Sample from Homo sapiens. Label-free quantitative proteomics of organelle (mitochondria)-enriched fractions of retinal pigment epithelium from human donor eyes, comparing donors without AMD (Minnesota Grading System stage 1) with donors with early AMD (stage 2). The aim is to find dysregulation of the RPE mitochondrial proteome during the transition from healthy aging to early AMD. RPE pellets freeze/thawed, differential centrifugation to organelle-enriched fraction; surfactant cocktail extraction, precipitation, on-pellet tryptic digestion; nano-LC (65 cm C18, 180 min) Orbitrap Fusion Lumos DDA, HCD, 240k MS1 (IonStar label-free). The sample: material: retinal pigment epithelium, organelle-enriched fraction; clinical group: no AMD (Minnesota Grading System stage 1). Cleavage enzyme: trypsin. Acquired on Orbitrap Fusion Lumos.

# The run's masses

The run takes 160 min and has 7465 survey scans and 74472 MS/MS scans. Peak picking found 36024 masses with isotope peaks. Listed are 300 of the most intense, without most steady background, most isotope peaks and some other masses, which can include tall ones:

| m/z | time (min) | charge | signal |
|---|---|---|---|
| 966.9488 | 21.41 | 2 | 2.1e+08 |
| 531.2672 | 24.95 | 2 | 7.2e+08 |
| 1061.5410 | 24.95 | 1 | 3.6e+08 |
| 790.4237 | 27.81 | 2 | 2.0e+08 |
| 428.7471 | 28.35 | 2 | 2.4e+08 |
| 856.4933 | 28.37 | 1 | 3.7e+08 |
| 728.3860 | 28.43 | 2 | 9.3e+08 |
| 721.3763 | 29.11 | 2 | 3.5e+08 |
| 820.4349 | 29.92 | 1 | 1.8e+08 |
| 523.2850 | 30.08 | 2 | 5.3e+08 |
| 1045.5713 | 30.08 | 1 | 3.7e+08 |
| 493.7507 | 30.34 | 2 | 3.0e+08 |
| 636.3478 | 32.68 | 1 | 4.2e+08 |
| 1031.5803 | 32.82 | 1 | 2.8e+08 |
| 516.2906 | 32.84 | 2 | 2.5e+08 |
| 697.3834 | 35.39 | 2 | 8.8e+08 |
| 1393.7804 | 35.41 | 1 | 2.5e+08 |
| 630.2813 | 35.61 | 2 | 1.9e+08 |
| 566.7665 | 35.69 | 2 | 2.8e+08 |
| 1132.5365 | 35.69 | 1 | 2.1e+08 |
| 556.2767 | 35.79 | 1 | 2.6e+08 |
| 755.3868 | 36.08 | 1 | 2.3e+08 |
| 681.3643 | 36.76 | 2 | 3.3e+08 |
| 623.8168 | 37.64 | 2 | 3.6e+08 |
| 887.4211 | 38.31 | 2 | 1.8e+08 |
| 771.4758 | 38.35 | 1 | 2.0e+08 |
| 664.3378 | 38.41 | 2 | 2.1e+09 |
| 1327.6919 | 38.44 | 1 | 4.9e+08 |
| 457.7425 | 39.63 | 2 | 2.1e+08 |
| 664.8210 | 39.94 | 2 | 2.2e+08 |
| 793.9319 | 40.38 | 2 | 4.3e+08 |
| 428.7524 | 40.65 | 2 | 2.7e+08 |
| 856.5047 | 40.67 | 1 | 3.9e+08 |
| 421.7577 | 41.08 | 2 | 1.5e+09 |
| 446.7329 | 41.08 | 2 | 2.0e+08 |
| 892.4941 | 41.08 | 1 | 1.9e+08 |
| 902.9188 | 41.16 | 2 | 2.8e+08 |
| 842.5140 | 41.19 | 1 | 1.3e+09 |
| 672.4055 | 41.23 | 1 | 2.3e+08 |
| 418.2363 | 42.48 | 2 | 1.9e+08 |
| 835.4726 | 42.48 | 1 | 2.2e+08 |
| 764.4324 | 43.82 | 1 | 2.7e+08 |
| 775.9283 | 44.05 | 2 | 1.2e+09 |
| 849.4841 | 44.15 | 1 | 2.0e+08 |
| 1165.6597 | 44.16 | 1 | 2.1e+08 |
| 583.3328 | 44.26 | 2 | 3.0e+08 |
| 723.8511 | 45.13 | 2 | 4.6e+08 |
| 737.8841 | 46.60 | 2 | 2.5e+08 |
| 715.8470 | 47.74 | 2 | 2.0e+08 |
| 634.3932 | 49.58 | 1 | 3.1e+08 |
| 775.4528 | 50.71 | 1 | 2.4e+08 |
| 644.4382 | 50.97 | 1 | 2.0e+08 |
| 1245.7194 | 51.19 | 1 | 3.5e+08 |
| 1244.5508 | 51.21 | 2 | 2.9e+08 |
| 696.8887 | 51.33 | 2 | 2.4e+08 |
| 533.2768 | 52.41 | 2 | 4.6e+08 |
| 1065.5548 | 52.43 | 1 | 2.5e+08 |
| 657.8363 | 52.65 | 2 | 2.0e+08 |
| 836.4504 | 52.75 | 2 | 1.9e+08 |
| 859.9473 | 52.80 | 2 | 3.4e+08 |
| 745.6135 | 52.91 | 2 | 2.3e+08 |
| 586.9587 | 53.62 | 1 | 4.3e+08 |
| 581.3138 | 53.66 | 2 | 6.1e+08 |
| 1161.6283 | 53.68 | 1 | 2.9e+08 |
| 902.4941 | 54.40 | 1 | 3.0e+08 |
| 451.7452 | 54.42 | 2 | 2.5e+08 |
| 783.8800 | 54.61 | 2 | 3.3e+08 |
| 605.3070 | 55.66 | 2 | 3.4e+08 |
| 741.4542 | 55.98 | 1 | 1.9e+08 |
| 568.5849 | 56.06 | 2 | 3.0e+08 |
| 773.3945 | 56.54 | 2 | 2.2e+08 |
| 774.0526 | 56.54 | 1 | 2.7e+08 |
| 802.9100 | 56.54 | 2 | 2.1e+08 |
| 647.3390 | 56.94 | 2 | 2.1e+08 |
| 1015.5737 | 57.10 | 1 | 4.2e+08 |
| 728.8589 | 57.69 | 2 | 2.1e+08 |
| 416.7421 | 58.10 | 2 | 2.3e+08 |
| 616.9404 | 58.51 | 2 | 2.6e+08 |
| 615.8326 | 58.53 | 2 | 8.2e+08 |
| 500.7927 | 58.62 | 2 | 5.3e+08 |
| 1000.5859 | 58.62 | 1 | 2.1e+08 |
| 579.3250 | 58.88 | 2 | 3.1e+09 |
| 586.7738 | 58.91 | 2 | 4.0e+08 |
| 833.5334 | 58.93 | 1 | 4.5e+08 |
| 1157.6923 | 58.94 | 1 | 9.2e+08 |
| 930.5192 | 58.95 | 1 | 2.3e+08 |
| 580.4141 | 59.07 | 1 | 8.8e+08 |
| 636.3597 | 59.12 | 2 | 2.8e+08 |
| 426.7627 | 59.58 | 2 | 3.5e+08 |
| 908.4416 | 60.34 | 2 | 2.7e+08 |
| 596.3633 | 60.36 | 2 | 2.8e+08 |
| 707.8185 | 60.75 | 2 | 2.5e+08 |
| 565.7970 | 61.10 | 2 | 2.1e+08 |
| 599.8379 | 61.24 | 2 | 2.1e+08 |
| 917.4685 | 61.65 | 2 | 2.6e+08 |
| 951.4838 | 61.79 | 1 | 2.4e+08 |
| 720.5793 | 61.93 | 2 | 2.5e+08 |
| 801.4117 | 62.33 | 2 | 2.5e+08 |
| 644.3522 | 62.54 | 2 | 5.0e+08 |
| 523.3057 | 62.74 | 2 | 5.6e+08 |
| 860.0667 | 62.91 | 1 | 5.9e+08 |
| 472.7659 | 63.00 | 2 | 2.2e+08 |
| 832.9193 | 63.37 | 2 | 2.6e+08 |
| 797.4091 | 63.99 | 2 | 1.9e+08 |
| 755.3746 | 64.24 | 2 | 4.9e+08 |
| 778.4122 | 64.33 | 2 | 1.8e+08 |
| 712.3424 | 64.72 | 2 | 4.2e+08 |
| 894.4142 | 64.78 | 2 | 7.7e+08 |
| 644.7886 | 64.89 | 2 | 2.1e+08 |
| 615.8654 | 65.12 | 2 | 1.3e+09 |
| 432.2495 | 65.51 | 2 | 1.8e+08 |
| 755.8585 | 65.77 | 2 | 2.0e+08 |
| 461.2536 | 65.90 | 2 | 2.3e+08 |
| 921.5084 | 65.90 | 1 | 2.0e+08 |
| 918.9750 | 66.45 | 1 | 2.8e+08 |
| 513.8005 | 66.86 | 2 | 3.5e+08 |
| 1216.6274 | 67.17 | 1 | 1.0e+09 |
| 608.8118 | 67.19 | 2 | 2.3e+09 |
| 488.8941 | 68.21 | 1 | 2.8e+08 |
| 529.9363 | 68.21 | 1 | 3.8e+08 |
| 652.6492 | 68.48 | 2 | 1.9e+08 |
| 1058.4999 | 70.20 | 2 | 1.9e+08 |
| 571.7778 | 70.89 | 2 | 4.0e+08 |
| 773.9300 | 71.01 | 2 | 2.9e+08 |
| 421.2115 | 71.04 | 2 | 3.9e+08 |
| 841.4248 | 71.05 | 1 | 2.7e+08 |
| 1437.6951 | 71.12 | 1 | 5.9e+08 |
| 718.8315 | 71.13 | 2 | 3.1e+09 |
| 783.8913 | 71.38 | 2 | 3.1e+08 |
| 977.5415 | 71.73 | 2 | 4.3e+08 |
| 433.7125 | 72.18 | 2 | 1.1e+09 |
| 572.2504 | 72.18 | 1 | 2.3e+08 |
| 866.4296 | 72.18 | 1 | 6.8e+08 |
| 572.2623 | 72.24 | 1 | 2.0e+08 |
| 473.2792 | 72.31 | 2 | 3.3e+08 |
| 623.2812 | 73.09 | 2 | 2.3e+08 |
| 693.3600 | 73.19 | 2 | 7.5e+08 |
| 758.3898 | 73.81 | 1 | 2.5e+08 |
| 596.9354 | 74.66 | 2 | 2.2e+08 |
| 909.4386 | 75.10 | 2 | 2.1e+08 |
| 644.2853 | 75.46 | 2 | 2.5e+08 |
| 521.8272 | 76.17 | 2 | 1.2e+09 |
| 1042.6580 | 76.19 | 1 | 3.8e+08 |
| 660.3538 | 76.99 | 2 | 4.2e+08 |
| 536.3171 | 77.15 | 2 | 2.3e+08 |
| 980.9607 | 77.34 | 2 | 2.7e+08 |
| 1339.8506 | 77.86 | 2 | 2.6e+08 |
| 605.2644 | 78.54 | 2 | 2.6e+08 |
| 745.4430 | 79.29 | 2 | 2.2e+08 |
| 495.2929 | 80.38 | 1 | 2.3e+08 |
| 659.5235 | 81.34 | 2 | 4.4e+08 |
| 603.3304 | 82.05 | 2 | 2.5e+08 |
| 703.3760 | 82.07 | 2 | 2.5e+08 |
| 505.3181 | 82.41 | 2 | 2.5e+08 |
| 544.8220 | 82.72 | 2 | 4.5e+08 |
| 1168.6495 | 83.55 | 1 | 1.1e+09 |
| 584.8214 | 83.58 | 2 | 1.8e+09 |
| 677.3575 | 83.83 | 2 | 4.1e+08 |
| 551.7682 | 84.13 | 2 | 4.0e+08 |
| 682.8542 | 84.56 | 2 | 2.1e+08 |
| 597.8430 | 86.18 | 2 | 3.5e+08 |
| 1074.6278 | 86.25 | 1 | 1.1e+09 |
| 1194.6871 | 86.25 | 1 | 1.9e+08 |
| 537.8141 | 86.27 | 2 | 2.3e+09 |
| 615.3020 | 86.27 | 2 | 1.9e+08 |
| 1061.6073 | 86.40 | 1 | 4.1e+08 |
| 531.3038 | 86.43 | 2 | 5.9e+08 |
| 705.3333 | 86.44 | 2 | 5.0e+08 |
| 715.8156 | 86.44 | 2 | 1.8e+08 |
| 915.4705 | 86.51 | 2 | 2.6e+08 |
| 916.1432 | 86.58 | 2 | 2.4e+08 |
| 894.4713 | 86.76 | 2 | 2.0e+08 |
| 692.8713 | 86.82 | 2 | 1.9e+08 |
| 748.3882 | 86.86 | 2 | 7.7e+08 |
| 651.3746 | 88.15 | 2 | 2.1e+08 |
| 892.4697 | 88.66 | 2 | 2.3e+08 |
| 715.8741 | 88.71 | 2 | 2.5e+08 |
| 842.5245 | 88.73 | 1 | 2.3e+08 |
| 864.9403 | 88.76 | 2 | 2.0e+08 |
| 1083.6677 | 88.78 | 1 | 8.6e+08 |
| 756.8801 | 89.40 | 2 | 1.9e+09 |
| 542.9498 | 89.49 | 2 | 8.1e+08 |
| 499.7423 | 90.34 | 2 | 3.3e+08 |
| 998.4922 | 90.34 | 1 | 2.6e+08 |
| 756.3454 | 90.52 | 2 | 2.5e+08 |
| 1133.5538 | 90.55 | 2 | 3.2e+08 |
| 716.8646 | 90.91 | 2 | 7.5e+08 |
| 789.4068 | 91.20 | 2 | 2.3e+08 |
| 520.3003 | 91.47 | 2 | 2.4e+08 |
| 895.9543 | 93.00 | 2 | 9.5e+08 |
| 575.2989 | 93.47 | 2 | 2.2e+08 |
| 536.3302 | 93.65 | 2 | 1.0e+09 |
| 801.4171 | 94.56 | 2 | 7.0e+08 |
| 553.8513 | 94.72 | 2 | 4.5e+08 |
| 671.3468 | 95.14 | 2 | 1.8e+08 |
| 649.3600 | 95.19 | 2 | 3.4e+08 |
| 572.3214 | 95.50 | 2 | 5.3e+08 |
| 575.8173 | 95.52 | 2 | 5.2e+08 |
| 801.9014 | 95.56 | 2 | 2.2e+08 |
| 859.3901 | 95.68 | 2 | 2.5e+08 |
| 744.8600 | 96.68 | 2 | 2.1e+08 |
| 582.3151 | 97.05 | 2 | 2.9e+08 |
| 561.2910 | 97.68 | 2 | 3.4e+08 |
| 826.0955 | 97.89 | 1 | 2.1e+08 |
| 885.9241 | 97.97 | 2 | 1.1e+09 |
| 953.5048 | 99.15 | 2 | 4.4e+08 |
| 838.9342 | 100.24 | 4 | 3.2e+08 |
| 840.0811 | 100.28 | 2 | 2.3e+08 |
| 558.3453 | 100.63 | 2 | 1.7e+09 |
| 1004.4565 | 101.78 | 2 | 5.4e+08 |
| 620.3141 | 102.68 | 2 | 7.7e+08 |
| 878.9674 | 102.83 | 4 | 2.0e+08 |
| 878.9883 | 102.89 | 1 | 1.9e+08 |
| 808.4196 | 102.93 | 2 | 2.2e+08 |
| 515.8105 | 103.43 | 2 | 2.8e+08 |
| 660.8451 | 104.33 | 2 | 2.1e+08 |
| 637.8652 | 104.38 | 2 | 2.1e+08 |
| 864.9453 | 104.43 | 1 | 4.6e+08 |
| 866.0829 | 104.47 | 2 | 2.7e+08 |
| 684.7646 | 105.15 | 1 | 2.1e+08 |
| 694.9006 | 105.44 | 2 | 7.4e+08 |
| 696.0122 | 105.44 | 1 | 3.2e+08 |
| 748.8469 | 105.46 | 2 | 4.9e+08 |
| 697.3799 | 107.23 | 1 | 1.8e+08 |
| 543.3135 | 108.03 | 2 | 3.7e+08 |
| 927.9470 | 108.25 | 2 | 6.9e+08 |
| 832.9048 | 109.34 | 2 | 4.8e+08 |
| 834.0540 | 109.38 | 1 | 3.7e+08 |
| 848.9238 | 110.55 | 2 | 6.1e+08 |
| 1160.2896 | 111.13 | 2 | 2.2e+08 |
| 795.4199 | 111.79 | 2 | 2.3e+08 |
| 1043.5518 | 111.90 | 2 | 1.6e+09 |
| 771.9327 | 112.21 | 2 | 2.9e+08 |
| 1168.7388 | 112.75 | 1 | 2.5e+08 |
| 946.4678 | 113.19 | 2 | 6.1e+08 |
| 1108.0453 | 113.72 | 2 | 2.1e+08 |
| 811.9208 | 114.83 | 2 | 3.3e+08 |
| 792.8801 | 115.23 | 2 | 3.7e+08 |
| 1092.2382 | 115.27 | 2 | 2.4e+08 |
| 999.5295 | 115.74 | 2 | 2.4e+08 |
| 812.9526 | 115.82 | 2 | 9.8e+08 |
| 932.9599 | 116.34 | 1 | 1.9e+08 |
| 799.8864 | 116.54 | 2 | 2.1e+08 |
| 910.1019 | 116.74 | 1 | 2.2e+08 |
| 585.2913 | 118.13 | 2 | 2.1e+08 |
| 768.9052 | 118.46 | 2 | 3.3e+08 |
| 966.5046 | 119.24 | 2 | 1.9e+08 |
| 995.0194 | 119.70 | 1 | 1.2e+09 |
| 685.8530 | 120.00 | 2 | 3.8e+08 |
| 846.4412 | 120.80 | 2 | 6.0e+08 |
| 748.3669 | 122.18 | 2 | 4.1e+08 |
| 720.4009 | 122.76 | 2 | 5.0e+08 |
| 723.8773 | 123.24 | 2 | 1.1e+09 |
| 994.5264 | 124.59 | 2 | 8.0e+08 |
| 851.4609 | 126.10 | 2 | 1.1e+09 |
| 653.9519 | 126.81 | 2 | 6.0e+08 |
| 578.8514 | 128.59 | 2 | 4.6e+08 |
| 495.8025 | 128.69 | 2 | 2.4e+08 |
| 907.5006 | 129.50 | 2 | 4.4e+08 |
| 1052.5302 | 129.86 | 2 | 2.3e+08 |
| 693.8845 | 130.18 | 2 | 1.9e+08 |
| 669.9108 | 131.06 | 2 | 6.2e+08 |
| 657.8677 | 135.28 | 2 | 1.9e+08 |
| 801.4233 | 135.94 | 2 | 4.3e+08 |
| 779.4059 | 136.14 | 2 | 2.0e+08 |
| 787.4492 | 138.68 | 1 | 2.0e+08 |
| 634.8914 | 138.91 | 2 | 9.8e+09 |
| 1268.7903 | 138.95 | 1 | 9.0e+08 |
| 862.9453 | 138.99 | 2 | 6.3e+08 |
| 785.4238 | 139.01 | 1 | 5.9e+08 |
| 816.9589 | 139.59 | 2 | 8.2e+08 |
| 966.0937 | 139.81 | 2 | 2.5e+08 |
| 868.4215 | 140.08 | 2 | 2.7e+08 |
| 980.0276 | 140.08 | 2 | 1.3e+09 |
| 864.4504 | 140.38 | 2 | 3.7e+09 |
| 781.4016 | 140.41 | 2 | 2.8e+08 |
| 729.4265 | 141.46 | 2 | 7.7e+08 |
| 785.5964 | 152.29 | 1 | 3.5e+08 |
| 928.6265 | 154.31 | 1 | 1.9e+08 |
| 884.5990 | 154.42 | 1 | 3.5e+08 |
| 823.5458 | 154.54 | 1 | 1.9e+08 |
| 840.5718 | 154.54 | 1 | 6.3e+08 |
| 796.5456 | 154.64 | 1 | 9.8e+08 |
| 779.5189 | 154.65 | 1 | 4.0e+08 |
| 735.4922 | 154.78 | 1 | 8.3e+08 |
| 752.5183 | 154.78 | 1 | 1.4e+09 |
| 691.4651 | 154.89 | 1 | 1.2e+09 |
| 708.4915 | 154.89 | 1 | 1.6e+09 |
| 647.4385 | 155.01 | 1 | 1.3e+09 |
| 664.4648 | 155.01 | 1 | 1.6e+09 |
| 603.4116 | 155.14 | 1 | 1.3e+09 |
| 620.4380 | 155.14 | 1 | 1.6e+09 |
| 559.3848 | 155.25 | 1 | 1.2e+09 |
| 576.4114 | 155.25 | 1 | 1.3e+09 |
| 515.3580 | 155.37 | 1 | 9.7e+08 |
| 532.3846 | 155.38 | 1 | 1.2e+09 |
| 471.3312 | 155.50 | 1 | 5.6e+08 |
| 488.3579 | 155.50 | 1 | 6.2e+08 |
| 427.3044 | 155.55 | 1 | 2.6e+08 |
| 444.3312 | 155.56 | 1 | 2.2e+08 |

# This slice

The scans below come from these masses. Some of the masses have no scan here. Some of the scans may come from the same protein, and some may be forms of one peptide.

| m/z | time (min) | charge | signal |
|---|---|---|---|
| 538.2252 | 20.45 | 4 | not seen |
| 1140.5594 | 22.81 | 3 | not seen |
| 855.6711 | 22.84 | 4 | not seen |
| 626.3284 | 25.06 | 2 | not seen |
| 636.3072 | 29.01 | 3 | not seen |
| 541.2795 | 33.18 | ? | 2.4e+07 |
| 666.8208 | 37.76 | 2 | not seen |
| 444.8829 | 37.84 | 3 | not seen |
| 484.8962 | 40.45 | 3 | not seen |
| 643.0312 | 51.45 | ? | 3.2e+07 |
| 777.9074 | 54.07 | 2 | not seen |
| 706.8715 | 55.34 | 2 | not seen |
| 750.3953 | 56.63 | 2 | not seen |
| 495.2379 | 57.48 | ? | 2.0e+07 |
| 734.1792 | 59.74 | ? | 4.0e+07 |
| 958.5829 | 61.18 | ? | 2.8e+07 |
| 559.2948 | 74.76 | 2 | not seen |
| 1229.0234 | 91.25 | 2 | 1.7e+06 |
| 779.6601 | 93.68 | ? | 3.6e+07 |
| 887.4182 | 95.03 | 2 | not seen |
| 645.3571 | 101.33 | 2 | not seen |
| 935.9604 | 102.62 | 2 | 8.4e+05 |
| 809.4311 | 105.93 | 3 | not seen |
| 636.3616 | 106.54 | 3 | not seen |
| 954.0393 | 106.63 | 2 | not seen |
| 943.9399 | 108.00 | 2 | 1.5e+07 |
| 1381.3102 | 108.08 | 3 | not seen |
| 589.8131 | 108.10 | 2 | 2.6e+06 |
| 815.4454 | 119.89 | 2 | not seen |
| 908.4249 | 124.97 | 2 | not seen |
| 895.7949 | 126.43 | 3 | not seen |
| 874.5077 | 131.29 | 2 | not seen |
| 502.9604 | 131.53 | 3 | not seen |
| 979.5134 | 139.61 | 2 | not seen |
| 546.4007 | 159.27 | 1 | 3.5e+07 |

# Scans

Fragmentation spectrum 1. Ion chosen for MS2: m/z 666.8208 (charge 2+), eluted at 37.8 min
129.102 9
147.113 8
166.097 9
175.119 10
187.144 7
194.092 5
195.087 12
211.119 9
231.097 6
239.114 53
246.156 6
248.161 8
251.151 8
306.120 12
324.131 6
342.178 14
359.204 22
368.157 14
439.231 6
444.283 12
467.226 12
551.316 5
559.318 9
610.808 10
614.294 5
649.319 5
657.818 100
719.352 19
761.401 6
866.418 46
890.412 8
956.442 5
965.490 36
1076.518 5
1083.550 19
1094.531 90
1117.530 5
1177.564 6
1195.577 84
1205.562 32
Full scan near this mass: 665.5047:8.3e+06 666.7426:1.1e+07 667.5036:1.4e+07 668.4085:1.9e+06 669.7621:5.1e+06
Shortlist:
  HTEVFC(+57.02)SIPSR 99%
Peaks accounted for:
y1+: 175.119
y3+: 359.204
y5+: 559.318
y6+: 719.352
y7+: 866.418
y8+: 965.490
y9+: 1094.531
y10+: 1195.577
b2+: 239.114
b3+: 368.157
b4+: 467.226
b5+: 614.294
y3-NH3+: 342.178
y9-H2O+: 1076.518
y10-H2O+: 1177.564
a2+: 211.119
a4+: 439.231
parent-H2O++: 657.818
internal TE: 231.097

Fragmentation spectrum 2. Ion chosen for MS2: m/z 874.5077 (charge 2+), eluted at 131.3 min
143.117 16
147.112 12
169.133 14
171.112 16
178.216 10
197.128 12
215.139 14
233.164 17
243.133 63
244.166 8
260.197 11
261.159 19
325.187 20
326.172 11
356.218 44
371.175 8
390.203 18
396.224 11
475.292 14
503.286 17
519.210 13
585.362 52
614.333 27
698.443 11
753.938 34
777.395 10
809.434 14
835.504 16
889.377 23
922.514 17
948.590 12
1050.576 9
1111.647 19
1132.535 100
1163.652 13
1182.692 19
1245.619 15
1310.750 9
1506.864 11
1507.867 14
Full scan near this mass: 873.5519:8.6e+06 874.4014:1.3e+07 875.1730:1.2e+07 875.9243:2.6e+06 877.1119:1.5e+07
Shortlist:
  GLAPVQAYLHIPDIIK 99%
Peaks accounted for:
y1+: 147.112
y2+: 260.197
y5+: 585.362
y6+: 698.443
y7+: 835.504
y8+: 948.590
y9+: 1111.647
y10+: 1182.692
y11+: 1310.750
y13+: 1506.864
y13++: 753.938
b2+: 171.112
b10+: 1050.576
b11+: 1163.652
a2+: 143.117
internal PVQ: 325.187
internal IPD: 326.172
internal APVQ: 396.224
y13+ isotope: 1507.867

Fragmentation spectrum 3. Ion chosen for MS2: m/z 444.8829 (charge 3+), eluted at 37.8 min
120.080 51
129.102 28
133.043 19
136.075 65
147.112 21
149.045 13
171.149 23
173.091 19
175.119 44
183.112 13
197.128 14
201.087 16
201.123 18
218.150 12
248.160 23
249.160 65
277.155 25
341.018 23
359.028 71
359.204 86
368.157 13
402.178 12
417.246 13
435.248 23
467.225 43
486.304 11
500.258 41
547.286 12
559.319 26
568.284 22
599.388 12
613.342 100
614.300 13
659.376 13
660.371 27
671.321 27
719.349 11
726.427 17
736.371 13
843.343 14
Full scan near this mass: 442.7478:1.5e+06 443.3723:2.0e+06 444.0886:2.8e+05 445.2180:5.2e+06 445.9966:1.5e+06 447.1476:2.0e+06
The same neutral mass as scan 1, in a different charge state and at about the same time. Shared peaks include that scan's b3+, b4+, y1+, y3+, y5+ and y6+.
Shortlist:
  HTEVFC(+57.02)SIPSR 99%
Peaks accounted for:
y1+: 175.119
y3+: 359.204
y5+: 559.319
y6+: 719.349
b3+: 368.157
b4+: 467.225
b7-H2O+: 843.343
imm F: 120.080
imm C(cam): 133.043

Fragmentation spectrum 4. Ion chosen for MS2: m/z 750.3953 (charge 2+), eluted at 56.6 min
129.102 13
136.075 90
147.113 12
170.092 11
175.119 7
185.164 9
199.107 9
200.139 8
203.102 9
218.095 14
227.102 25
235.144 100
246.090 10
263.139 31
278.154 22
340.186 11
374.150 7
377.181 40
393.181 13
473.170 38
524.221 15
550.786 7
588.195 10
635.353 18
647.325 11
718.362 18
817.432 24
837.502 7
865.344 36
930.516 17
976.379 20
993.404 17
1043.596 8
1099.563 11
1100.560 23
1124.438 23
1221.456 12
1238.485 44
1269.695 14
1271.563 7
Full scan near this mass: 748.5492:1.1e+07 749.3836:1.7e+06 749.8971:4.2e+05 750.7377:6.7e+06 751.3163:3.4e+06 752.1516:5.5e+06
Shortlist:
  TEPELLVAHAYTR 99%
Peaks accounted for:
y1+: 175.119
y5+: 647.325
y6+: 718.362
y7+: 817.432
y8+: 930.516
y9+: 1043.596
y11+: 1269.695
y11++: 635.353
a2+: 203.102
internal PEL: 340.186
imm Y: 136.075
Probably co-isolated: YVNMQDPEMDMK, charge 2, m/z 750.81; its peaks: y1+ 147.113, b2+ 263.139, y2+ 278.154, b3+ 377.181, y3+ 393.181, y4+ 524.221, y7+ 865.344, y8+ 993.404, y9+ 1124.438, y10+ 1238.485

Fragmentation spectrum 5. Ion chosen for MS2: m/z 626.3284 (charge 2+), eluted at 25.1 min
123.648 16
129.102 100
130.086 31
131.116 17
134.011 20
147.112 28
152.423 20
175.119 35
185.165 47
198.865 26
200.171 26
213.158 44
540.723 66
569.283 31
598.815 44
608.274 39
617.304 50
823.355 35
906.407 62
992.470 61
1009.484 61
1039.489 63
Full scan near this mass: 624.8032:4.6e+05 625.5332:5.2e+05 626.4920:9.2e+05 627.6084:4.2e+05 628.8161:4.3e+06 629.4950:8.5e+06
Shortlist: none found

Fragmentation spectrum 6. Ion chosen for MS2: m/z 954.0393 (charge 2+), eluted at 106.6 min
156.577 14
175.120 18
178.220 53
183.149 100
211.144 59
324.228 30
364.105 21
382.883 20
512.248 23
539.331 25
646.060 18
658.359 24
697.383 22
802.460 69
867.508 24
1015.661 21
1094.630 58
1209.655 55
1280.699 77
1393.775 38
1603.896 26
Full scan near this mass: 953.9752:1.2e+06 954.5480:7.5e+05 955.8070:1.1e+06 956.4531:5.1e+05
Shortlist:
  FGVPIIADGGIQTVGHVVK 90%
Peaks accounted for:
y5+: 539.331
y8+: 867.508
y11+: 1094.630
y12+: 1209.655
y13+: 1280.699
y14+: 1393.775
y14++: 697.383
y16+: 1603.896
y16++: 802.460
internal PI-CO: 183.149
internal PI: 211.144
internal PII: 324.228

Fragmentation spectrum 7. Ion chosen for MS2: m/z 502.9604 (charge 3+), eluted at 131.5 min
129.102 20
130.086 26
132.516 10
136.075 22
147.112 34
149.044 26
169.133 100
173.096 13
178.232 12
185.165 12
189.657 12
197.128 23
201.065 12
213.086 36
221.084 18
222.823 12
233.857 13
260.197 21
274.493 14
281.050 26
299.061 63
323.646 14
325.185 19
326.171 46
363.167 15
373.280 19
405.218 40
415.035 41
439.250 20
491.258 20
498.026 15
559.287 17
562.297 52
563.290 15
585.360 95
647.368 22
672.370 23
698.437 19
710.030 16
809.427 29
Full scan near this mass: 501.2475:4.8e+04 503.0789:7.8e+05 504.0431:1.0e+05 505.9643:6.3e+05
Relative to scan 2, this peptide measures about 241.14 Da lighter. Shared peaks include that scan's y1+, y2+, y5+ and y6+. Moved by the same mass: that scan's b10+ to 809.427 (b7+ here).
Shortlist:
  PVQAYLHIPDIIK 99%
Peaks accounted for:
y1+: 147.112
y2+: 260.197
y3+: 373.280
y5+: 585.360
y6+: 698.437
b2+: 197.128
b3+: 325.185
b5+: 559.287
b6+: 672.370
b7+: 809.427
b7++: 405.218
y1-H2O+: 129.102
y1-NH3+: 130.086
y11-NH3++: 647.368
a2+: 169.133
internal PD: 213.086
internal IPD: 326.171
internal QAY: 363.167
imm Y: 136.075

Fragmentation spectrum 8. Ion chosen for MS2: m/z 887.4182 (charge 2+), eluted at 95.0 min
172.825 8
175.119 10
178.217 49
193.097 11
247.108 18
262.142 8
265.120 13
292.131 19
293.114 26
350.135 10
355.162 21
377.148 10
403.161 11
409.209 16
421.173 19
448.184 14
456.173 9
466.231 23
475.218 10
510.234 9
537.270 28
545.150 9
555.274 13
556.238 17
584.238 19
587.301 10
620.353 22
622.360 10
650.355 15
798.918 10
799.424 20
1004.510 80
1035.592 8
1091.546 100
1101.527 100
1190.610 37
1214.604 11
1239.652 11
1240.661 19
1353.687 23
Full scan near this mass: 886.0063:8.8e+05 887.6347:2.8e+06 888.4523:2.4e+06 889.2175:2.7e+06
Shortlist:
  AGYEYVSPEQLAGFDK 99%
Peaks accounted for:
y2+: 262.142
y3+: 409.209
y4+: 466.231
y5+: 537.270
y6+: 650.355
y9+: 1004.510
y10+: 1091.546
y11+: 1190.610
y12+: 1353.687
b3+: 292.131
b4+: 421.173
b5+: 584.238
y11-NH3++: 587.301
b4-H2O+: 403.161
internal YE-CO: 265.120
internal YE: 293.114
internal GYE: 350.135
internal PEQ: 355.162

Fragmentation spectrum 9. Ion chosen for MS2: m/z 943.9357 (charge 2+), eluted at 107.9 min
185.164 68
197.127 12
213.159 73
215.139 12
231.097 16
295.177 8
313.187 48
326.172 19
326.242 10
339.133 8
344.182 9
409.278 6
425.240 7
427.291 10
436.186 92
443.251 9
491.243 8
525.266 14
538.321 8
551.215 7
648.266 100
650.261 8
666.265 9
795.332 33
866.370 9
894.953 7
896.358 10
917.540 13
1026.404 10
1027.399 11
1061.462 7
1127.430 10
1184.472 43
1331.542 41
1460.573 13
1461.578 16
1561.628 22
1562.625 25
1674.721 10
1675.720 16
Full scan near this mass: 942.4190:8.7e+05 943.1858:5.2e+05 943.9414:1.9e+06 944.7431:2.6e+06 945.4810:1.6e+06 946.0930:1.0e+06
Shortlist: no peptide assigned

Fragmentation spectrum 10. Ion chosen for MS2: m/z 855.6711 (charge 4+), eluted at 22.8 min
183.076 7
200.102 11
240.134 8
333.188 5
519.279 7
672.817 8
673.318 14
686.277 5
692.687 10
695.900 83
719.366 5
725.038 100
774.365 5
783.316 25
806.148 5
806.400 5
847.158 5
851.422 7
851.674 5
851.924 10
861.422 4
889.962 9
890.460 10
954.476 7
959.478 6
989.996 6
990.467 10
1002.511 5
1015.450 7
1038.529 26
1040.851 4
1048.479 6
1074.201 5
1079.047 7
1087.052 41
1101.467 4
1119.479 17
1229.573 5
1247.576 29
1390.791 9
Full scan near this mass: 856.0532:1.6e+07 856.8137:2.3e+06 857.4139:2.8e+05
Shortlist:
  AQTDKETSEEKPPAEGSEDPKKPPRPQEGTR 90%
Peaks accounted for:
y3+: 333.188
y9++: 519.279
y12+: 1390.791
y12++: 695.900
y16++: 889.962
y17++: 954.476
y18++: 989.996
y19++: 1038.529
y19+++: 692.687
y20++: 1087.052
y20+++: 725.038
y26+++: 959.478
y29+++: 1074.201
b2+: 200.102
b6+: 673.318
b7+: 774.365
b10+: 1119.479
b11+: 1247.576
b12++: 672.817
b19++: 1015.450
b2-NH3+: 183.076
b10-H2O+: 1101.467
b11-H2O+: 1229.573
parent-NH3++++: 851.422
parent-NH3++++ isotope: 851.674
parent-NH3++++ 2nd isotope: 851.924
y16++ isotope: 890.460

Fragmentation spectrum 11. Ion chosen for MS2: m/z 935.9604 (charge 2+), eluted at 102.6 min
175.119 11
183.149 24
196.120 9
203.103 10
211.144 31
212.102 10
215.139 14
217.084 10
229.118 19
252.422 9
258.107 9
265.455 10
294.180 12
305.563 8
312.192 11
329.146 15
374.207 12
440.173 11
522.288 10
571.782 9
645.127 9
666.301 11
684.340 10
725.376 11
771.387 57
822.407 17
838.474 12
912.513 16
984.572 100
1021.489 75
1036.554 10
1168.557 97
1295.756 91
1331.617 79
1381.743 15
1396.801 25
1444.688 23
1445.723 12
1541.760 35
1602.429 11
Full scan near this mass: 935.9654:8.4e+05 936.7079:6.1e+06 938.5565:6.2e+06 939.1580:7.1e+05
Shortlist:
  LDTPLYFSYSHLVC(+57.02)R 99%
Peaks accounted for:
y1+: 175.119
y6+: 771.387
y8+: 1021.489
y9+: 1168.557
y10+: 1331.617
y10++: 666.301
y11+: 1444.688
y12+: 1541.760
b2+: 229.118
b5-H2O+: 522.288
internal PL-CO: 183.149
internal PL: 211.144
internal TPL-H2O: 294.180
internal TPL: 312.192
internal PLY: 374.207

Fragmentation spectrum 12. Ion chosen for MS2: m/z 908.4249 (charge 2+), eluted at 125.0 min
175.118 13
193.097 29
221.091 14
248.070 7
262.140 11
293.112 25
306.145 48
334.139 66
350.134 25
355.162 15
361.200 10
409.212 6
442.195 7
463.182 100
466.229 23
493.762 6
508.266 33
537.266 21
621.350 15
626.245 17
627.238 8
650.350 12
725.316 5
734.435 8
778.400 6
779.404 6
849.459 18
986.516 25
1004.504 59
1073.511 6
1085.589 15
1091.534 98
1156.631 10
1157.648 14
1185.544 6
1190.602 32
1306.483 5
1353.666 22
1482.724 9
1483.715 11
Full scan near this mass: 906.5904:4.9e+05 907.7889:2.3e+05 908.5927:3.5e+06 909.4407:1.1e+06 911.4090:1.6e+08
Relative to scan 8, the neutral mass is about 42.01 Da heavier. Recurring here: that scan's y3+, y4+, y5+, y6+, y9+, y10+, y11+ and y12+. Shifted by that mass: scan 8's b3+ to 334.139, b4+ to 463.182, b5+ to 626.245.
Shortlist:
  (+42.01)-AGYEYVSPEQLAGFDK 99%
Peaks accounted for:
y2+: 262.140
y3+: 409.212
y4+: 466.229
y5+: 537.266
y6+: 650.350
y9+: 1004.504
y10+: 1091.534
y11+: 1190.602
y12+: 1353.666
b3+: 334.139
b4+: 463.182
b5+: 626.245
b6+: 725.316
a3+: 306.145
internal GY-CO: 193.097
internal GY: 221.091
internal YE: 293.112
internal GYE: 350.134
internal PEQ: 355.162
internal SPEQ: 442.195

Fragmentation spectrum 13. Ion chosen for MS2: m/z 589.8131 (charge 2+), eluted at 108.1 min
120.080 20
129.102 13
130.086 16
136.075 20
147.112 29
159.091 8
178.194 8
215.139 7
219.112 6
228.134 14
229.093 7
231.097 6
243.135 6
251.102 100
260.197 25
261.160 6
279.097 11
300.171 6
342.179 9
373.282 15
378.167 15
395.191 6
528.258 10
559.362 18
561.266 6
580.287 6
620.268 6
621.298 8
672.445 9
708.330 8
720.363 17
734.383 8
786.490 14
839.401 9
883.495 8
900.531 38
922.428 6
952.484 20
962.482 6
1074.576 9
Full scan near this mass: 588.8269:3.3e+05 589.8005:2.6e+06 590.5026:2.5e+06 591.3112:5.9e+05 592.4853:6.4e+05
Shortlist:
  DYNNLWIIK 99%
Peaks accounted for:
y1+: 147.112
y2+: 260.197
y3+: 373.282
y4+: 559.362
y5+: 672.445
y6+: 786.490
y7+: 900.531
b2+: 279.097
b5+: 620.268
y1-H2O+: 129.102
y1-NH3+: 130.086
a2+: 251.102
internal NL: 228.134
internal NN: 229.093
internal LW: 300.171
internal NNL: 342.179
internal NNLW: 528.258
imm Y: 136.075
imm W: 159.091

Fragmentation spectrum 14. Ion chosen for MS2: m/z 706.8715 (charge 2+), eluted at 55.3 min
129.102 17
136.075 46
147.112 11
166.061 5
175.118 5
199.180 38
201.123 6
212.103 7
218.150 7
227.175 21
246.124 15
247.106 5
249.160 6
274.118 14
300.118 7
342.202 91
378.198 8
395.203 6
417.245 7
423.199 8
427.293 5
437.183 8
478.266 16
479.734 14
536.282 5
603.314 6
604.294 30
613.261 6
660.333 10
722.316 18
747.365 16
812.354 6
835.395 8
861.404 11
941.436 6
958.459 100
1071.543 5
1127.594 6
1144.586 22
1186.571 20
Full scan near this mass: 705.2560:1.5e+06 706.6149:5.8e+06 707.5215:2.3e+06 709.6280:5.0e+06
Shortlist:
  LLDLPNSGGEAQAK 99%
Peaks accounted for:
y1+: 147.112
y2+: 218.150
y4+: 417.245
y6+: 603.314
y7+: 660.333
y8+: 747.365
y9+: 861.404
y10+: 958.459
y10++: 479.734
y11+: 1071.543
y11++: 536.282
y12+: 1186.571
b2+: 227.175
b3+: 342.202
y1-H2O+: 129.102
y2-NH3+: 201.123
y10-NH3+: 941.436
a2+: 199.180
internal PN: 212.103

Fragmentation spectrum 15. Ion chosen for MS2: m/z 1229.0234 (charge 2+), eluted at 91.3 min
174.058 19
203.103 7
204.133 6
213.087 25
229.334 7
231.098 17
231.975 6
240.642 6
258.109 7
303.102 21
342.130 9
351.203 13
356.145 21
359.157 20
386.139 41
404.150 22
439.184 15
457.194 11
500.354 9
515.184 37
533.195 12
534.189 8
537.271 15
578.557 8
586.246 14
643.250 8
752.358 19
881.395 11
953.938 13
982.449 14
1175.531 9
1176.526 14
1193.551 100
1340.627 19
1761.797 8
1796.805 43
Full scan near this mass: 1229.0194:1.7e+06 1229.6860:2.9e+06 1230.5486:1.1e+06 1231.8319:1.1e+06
Shortlist:
  (+42.01)-METEQPEETFPNTETNGEFGK 99%
Peaks accounted for:
y2+: 204.133
y3+: 351.203
y5+: 537.271
y7+: 752.358
y8+: 881.395
y9+: 982.449
y11+: 1193.551
y12+: 1340.627
y16+: 1796.805
b1+: 174.058
b2+: 303.102
b3+: 404.150
b4+: 533.195
y11-H2O+: 1175.531
y11-NH3+: 1176.526
y17-H2O++: 953.938
b3-H2O+: 386.139
b4-H2O+: 515.184
b5-H2O+: 643.250
internal ET-CO: 203.103
internal ET-H2O: 213.087
internal ET: 231.098
internal EQ: 258.109
internal PEE: 356.145
internal TEQ: 359.157
internal PEET: 457.194

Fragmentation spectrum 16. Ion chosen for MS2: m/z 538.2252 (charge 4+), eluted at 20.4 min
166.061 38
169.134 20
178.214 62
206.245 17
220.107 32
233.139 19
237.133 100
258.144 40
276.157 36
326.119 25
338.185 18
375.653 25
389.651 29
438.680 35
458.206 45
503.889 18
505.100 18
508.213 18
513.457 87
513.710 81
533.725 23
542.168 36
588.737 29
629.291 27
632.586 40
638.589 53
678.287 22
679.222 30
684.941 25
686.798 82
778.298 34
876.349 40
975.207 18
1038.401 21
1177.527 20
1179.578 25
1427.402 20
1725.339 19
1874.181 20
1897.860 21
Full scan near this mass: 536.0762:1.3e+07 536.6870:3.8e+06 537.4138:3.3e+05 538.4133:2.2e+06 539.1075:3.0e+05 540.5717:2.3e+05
Shortlist:
  VHEC(+57.02)DHPVYHSC(+57.02)HSEEK 90%
Peaks accounted for:
y2+: 276.157
y5+: 629.291
y7+: 876.349
y7++: 438.680
y9++: 588.737
y11++: 686.798
y11+++: 458.206
y12+++: 503.889
y15+++: 638.589
y16++++: 513.457
b2+: 237.133
b6+: 778.298
b6++: 389.651
y2-H2O+: 258.144
y11-NH3++: 678.287
a3+: 338.185
parent-H2O++++: 533.725
internal HEC(+57.02)D: 542.168
y16++++ isotope: 513.710

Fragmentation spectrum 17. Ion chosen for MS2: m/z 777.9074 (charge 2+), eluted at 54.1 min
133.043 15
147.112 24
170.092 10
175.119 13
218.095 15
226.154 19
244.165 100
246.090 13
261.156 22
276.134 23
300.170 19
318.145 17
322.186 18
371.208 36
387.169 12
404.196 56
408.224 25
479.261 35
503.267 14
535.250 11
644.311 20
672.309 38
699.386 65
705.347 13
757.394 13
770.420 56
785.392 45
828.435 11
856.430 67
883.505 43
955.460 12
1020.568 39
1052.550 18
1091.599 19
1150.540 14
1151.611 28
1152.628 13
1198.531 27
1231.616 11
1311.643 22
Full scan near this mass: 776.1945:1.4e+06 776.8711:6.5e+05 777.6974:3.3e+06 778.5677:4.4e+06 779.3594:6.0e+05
Shortlist:
  STFQAHLAPVVC(+57.02)PK 99%
Peaks accounted for:
y1+: 147.112
y2+: 244.165
y3+: 404.196
y4+: 503.267
y6+: 699.386
y7+: 770.420
y8+: 883.505
y9+: 1020.568
y10+: 1091.599
b5+: 535.250
b6+: 672.309
b7+: 785.392
b8+: 856.430
b10+: 1052.550
b11+: 1151.611
b12+: 1311.643
y2-H2O+: 226.154
y3-NH3+: 387.169
b3-H2O+: 318.145
a6+: 644.311
a7+: 757.394
a8+: 828.435
internal FQ: 276.134
internal AHL: 322.186
imm C(cam): 133.043

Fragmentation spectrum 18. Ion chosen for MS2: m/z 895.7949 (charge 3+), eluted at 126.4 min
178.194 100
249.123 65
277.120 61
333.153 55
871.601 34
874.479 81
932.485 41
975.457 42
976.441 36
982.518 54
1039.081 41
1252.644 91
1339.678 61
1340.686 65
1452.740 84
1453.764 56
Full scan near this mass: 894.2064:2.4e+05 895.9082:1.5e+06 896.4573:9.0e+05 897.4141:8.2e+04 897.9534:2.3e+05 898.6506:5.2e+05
Shortlist:
  FEQGFITDPVVLSPSHTVGDVLEAK 90%
Peaks accounted for:
y12+: 1252.644
y13+: 1339.678
y14+: 1452.740
y17++: 874.479
y19++: 982.518
b2+: 277.120
a2+: 249.123
internal QGF: 333.153
y13+ isotope: 1340.686

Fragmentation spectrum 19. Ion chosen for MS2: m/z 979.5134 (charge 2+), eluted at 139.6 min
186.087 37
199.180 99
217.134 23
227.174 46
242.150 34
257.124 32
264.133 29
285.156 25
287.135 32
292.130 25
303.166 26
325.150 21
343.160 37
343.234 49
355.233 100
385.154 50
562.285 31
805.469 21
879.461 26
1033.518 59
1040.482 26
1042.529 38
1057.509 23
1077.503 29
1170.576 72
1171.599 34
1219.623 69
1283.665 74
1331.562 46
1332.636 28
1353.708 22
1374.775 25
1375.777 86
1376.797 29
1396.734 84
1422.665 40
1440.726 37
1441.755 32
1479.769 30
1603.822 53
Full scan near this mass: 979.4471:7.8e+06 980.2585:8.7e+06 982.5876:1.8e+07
Shortlist:
  LLQYSDALEHLLTTGQGV 99%
Peaks accounted for:
y3+: 303.166
y6+: 562.285
y13+: 1353.708
y14+: 1440.726
y15+: 1603.822
b2+: 227.174
b3+: 355.233
b9+: 1033.518
b10+: 1170.576
b11+: 1283.665
b12+: 1396.734
y3-H2O+: 285.156
y4-NH3+: 343.160
b13-H2O+: 1479.769
a2+: 199.180
internal GQ: 186.087
internal LQ: 242.150
internal QY-CO: 264.133
internal TGQ: 287.135
internal QY: 292.130

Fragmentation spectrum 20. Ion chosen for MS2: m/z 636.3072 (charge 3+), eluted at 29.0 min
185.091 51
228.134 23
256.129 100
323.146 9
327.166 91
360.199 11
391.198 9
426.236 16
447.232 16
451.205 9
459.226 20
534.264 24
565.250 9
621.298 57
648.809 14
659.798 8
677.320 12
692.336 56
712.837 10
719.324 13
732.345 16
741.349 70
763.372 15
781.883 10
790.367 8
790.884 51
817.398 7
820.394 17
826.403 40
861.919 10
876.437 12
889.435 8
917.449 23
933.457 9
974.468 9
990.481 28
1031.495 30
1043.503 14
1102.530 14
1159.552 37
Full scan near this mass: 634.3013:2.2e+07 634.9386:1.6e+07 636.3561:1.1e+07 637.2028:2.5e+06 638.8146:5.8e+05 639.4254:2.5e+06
Shortlist:
  (+42.01)-AAAAVGAGHGAGGPGAASSSGGAR 99%
Peaks accounted for:
y4+: 360.199
y5+: 447.232
y6+: 534.264
y7+: 621.298
y8+: 692.336
y9+: 763.372
y10+: 820.394
y11+: 917.449
y11++: 459.226
y12+: 974.468
y13+: 1031.495
y14+: 1102.530
y15+: 1159.552
y16++: 648.809
y17++: 677.320
y18++: 712.837
y19++: 741.349
y20++: 790.884
y21++: 826.403
y22++: 861.919
b2+: 185.091
b3+: 256.129
b4+: 327.166
b5+: 426.236
b11+: 876.437
b12+: 933.457
b13+: 990.481
y19-H2O++: 732.345
y20-H2O++: 781.883
y21-H2O++: 817.398
a3+: 228.134
internal GAGH: 323.146

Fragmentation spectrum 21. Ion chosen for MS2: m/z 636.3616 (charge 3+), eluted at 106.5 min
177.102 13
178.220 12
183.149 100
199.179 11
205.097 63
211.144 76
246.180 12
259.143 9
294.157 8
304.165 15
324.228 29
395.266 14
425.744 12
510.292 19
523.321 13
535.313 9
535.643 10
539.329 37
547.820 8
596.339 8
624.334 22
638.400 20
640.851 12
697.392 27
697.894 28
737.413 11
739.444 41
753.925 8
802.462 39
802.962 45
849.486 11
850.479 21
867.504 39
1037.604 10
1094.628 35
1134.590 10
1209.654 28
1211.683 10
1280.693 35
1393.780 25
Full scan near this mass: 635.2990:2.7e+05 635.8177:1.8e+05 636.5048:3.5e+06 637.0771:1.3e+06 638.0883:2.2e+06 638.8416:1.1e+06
Same neutral mass as scan 6, at another charge and at about the same time. The peaks in common include scan 6's y5+, y8+, y11+, y12+, y13+, y14+, y14++ and y16++.
Shortlist:
  FGVPIIADGGIQTVGHVVK 99%
Peaks accounted for:
y2+: 246.180
y5+: 539.329
y6+: 638.400
y7+: 739.444
y8+: 867.504
y10+: 1037.604
y11+: 1094.628
y11++: 547.820
y12+: 1209.654
y13+: 1280.693
y13++: 640.851
y14+: 1393.780
y14++: 697.392
y16++: 802.462
y16+++: 535.313
b2+: 205.097
b3+: 304.165
y8-H2O+: 849.486
y8-NH3+: 850.479
y8-NH3++: 425.744
a2+: 177.102
internal PI-CO: 183.149
internal PI: 211.144
internal VGH: 294.157
internal PII: 324.228
internal PIIA: 395.266
internal PIIAD: 510.292
y16+++ isotope: 535.643
y14++ isotope: 697.894
y16++ isotope: 802.962

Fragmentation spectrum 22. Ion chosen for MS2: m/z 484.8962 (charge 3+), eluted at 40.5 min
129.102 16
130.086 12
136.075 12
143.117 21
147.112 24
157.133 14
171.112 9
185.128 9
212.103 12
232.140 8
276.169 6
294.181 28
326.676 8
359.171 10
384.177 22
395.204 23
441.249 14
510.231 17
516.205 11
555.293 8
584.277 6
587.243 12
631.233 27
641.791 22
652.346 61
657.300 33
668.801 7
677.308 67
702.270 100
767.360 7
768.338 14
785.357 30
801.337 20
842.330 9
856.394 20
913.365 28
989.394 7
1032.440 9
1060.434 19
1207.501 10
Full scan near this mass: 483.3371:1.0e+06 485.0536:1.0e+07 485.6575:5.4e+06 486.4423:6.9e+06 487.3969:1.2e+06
Shortlist:
  VADREDDPNFFK 99%
Peaks accounted for:
y1+: 147.112
y2+: 294.181
y3+: 441.249
y4+: 555.293
y5+: 652.346
y5++: 326.676
y9++: 584.277
y10++: 641.791
y11++: 677.308
b2+: 171.112
b7+: 801.337
y1-H2O+: 129.102
y1-NH3+: 130.086
y2-H2O+: 276.169
y11-NH3++: 668.801
a2+: 143.117
internal PNF: 359.171
internal DRED: 516.205

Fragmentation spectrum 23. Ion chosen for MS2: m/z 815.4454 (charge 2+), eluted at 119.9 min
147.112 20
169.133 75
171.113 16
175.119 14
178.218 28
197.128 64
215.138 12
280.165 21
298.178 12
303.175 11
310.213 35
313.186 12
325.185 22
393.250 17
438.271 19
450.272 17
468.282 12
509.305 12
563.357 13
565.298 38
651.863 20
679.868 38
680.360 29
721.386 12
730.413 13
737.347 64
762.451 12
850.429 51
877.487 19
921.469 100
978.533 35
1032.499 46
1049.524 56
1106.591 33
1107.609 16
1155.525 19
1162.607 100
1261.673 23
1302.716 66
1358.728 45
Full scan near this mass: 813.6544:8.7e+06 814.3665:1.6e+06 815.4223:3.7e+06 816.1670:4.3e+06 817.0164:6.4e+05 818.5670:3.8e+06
Shortlist:
  LGTPVLQALGDGDFVK 99%
Peaks accounted for:
y1+: 147.112
y3+: 393.250
y5+: 565.298
y7+: 737.347
y8+: 850.429
y9+: 921.469
y10+: 1049.524
y11+: 1162.607
y12+: 1261.673
y13+: 1358.728
y13++: 679.868
b2+: 171.113
b5+: 468.282
y10-NH3+: 1032.499
y14-H2O++: 721.386
b5-H2O+: 450.272
b6-H2O+: 563.357
b8-H2O+: 762.451
internal PV-CO: 169.133
internal PV: 197.128
internal TPV-H2O: 280.165
internal TPV: 298.178
internal PVL: 310.213
internal LQA: 313.186
internal PVLQ: 438.271
internal PVLQA: 509.305
Probably co-isolated: ITIPVQTFSNLQIR, charge 2, m/z 815.47; its peaks: y1+ 175.119, b2+ 215.138, y7+ 877.487, y8+ 978.533, y9+ 1106.591, y11+ 1302.716

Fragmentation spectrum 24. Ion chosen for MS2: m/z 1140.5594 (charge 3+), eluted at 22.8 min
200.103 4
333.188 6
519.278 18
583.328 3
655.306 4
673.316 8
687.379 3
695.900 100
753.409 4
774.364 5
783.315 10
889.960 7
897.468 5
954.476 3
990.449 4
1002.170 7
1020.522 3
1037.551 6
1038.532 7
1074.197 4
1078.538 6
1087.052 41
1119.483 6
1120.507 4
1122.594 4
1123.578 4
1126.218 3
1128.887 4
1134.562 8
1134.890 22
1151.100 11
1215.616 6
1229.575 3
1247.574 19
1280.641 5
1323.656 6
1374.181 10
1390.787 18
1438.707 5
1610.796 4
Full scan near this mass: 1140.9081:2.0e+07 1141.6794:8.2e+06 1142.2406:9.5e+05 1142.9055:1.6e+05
Same neutral mass as scan 10, in a different charge state and at about the same time. The peaks in common include scan 10's y9++, y12+, y12++, y16++, y17++, y19++, y20++ and y29+++.
Shortlist:
  AQTDKETSEEKPPAEGSEDPKKPPRPQEGTR 99%
Peaks accounted for:
y3+: 333.188
y9+: 1037.551
y9++: 519.278
y10++: 583.328
y12+: 1390.787
y12++: 695.900
y13++: 753.409
y16++: 889.960
y17++: 954.476
y19++: 1038.532
y20++: 1087.052
y21++: 1151.100
y22++: 1215.616
y24++: 1323.656
y25++: 1374.181
y26++: 1438.707
y29++: 1610.796
y29+++: 1074.197
b2+: 200.103
b6+: 673.316
b7+: 774.364
b9+: 990.449
b10+: 1119.483
b11+: 1247.574
y9-NH3+: 1020.522
y12-NH3++: 687.379
y20-NH3++: 1078.538
b6-H2O+: 655.306
b11-H2O+: 1229.575
parent-H2O+++: 1134.562
parent-NH3+++: 1134.890

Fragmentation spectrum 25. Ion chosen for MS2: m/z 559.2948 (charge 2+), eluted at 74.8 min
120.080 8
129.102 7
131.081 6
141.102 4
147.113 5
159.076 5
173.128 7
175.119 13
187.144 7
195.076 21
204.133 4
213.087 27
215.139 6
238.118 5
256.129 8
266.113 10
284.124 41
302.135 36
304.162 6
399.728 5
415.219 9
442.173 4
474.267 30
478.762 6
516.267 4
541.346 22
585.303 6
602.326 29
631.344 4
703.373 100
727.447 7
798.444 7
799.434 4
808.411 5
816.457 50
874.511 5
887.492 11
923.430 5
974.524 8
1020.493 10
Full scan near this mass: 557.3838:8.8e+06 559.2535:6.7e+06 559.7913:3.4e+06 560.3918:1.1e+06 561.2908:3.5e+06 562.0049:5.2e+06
Shortlist:
  (+42.01)-TSALTQGLER 99%
Peaks accounted for:
y1+: 175.119
y2+: 304.162
y4+: 474.267
y5+: 602.326
y6+: 703.373
y7+: 816.457
y8+: 887.492
y9+: 974.524
b3+: 302.135
b4+: 415.219
b5+: 516.267
y5-NH3+: 585.303
y7-H2O+: 798.444
y7-NH3+: 799.434
y7-H2O++: 399.728
y9-H2O++: 478.762
b2-H2O+: 213.087
b3-H2O+: 284.124
internal SA-CO: 131.081
internal SA: 159.076
internal LT-CO: 187.144
internal LT: 215.139

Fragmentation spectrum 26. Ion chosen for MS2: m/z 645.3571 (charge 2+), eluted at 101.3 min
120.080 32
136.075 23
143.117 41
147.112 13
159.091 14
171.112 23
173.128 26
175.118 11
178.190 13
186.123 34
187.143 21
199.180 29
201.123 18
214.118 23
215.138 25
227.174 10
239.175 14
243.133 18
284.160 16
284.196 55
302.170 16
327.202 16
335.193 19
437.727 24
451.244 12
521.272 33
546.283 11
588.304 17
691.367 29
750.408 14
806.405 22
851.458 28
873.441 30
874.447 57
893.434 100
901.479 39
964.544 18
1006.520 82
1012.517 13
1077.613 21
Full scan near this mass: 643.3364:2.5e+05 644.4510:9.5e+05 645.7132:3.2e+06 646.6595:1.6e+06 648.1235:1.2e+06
Shortlist:
  GLILSDAVWSTK 99%
Peaks accounted for:
y1+: 147.112
y3+: 335.193
y4+: 521.272
y6+: 691.367
y7+: 806.405
y8+: 893.434
y9+: 1006.520
b2+: 171.112
b3+: 284.196
a2+: 143.117
internal LS-CO: 173.128
internal LI-CO: 199.180
internal LS: 201.123
internal LI: 227.174
imm W: 159.091
Probably co-isolated: NVLLTGATGFLGK, charge 2, m/z 645.87; its peaks: b2+ 214.118, b3+ 327.202, y8+ 750.408, y9+ 851.458, y10+ 964.544

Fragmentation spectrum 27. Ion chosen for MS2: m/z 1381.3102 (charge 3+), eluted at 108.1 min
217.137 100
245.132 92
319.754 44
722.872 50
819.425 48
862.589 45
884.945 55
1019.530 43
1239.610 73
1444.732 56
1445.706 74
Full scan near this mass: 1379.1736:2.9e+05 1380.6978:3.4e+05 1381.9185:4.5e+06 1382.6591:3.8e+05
Shortlist:
  MLFSPEEMDLSQEQPLDAQQGPPEPAQESLSGSESKPK 60%
  something unlisted 40%
Peaks accounted for:
y8+: 819.425
y10+: 1019.530
y14+: 1444.732
y14++: 722.872
b2+: 245.132
a2+: 217.137

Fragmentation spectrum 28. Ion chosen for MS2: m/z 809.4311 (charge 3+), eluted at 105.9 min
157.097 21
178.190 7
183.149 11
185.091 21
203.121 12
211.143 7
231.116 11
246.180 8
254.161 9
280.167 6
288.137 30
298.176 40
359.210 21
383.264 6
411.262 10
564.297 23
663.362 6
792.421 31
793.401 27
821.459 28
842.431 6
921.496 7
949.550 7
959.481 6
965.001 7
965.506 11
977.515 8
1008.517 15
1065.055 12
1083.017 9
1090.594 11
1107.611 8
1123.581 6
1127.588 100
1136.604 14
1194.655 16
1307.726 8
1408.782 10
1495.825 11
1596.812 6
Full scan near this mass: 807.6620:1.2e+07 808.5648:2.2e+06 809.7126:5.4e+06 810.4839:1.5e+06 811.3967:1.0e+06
Shortlist:
  SPILSSSASTSTLSSAKPFMSLVK 99%
Peaks accounted for:
y2+: 246.180
y7+: 821.459
y8+: 949.550
y10+: 1107.611
y11+: 1194.655
y12+: 1307.726
y13+: 1408.782
y14+: 1495.825
y18++: 921.496
y19++: 965.001
y20++: 1008.517
y21++: 1065.055
b2+: 185.091
b3+: 298.176
b4+: 411.262
y10-NH3+: 1090.594
b3-H2O+: 280.167
a2+: 157.097
a4+: 383.264
internal PI-CO: 183.149
internal PI: 211.143
y19++ isotope: 965.506

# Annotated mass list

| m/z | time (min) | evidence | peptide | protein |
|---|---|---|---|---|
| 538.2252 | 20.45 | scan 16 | VHEC(+57.02)DHPVYHSC(+57.02)HSEEK | NFX1 |
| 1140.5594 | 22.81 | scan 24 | AQTDKETSEEKPPAEGSEDPKKPPRPQEGTR | TEX2 |
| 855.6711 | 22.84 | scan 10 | AQTDKETSEEKPPAEGSEDPKKPPRPQEGTR | TEX2 |
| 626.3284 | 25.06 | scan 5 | unknown | - |
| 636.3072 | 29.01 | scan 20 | (+42.01)-AAAAVGAGHGAGGPGAASSSGGAR | SLC35E1 |
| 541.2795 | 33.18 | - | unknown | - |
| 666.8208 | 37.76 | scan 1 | HTEVFC(+57.02)SIPSR | BCO1 |
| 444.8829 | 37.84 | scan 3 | HTEVFC(+57.02)SIPSR | BCO1 |
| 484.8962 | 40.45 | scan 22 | VADREDDPNFFK | GLUD1 (or a close relative) |
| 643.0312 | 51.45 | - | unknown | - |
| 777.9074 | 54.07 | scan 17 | STFQAHLAPVVC(+57.02)PK | IMPACT |
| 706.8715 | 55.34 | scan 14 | LLDLPNSGGEAQAK | HSD17B10 |
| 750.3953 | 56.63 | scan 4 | TEPELLVAHAYTR | HMOX1 |
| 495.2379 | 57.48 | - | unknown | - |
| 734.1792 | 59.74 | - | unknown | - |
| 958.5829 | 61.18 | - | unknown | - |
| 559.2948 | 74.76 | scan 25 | (+42.01)-TSALTQGLER | LAMTOR4 |
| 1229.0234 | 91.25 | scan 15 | (+42.01)-METEQPEETFPNTETNGEFGK | HNRNPK |
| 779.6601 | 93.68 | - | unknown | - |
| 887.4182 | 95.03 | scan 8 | AGYEYVSPEQLAGFDK | SELENOI |
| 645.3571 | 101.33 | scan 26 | GLILSDAVWSTK | PIKFYVE |
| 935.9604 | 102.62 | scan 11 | LDTPLYFSYSHLVC(+57.02)R | P3H1 |
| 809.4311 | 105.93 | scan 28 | SPILSSSASTSTLSSAKPFMSLVK | TEX2 |
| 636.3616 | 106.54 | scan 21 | FGVPIIADGGIQTVGHVVK | IMPDH1 |
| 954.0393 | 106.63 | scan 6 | FGVPIIADGGIQTVGHVVK | IMPDH1 |
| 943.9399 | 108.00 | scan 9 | unknown | - |
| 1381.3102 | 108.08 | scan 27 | MLFSPEEMDLSQEQPLDAQQGPPEPAQESLSGSESKPK (uncertain) | P3H1, if the peptide is right |
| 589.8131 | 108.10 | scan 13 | DYNNLWIIK | POMT2 |
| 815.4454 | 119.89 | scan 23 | LGTPVLQALGDGDFVK | PCK2 |
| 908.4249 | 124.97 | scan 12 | (+42.01)-AGYEYVSPEQLAGFDK | SELENOI |
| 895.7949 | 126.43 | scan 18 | FEQGFITDPVVLSPSHTVGDVLEAK | IMPDH1 |
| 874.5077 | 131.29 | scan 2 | GLAPVQAYLHIPDIIK | PC |
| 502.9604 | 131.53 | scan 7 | PVQAYLHIPDIIK | PC |
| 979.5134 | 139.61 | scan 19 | LLQYSDALEHLLTTGQGV | NDUFA10 |
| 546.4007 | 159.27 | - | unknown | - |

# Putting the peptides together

- Scans 2 and 7: 2 peptides of Pyruvate carboxylase, mitochondrial (PC, P11498). These scans cover residues 89-104 of its 1178 residues.
- Scans 6, 18 and 21: 2 peptides of Inosine-5'-monophosphate dehydrogenase 1 (IMPDH1, P20839). These scans cover residues 110-134 and 357-375 of its 514 residues.
- Scans 10, 24 and 28: 2 peptides of Testis-expressed protein 2 (TEX2, Q8IWB9). These scans cover residues 170-193 and 649-679 of its 1127 residues.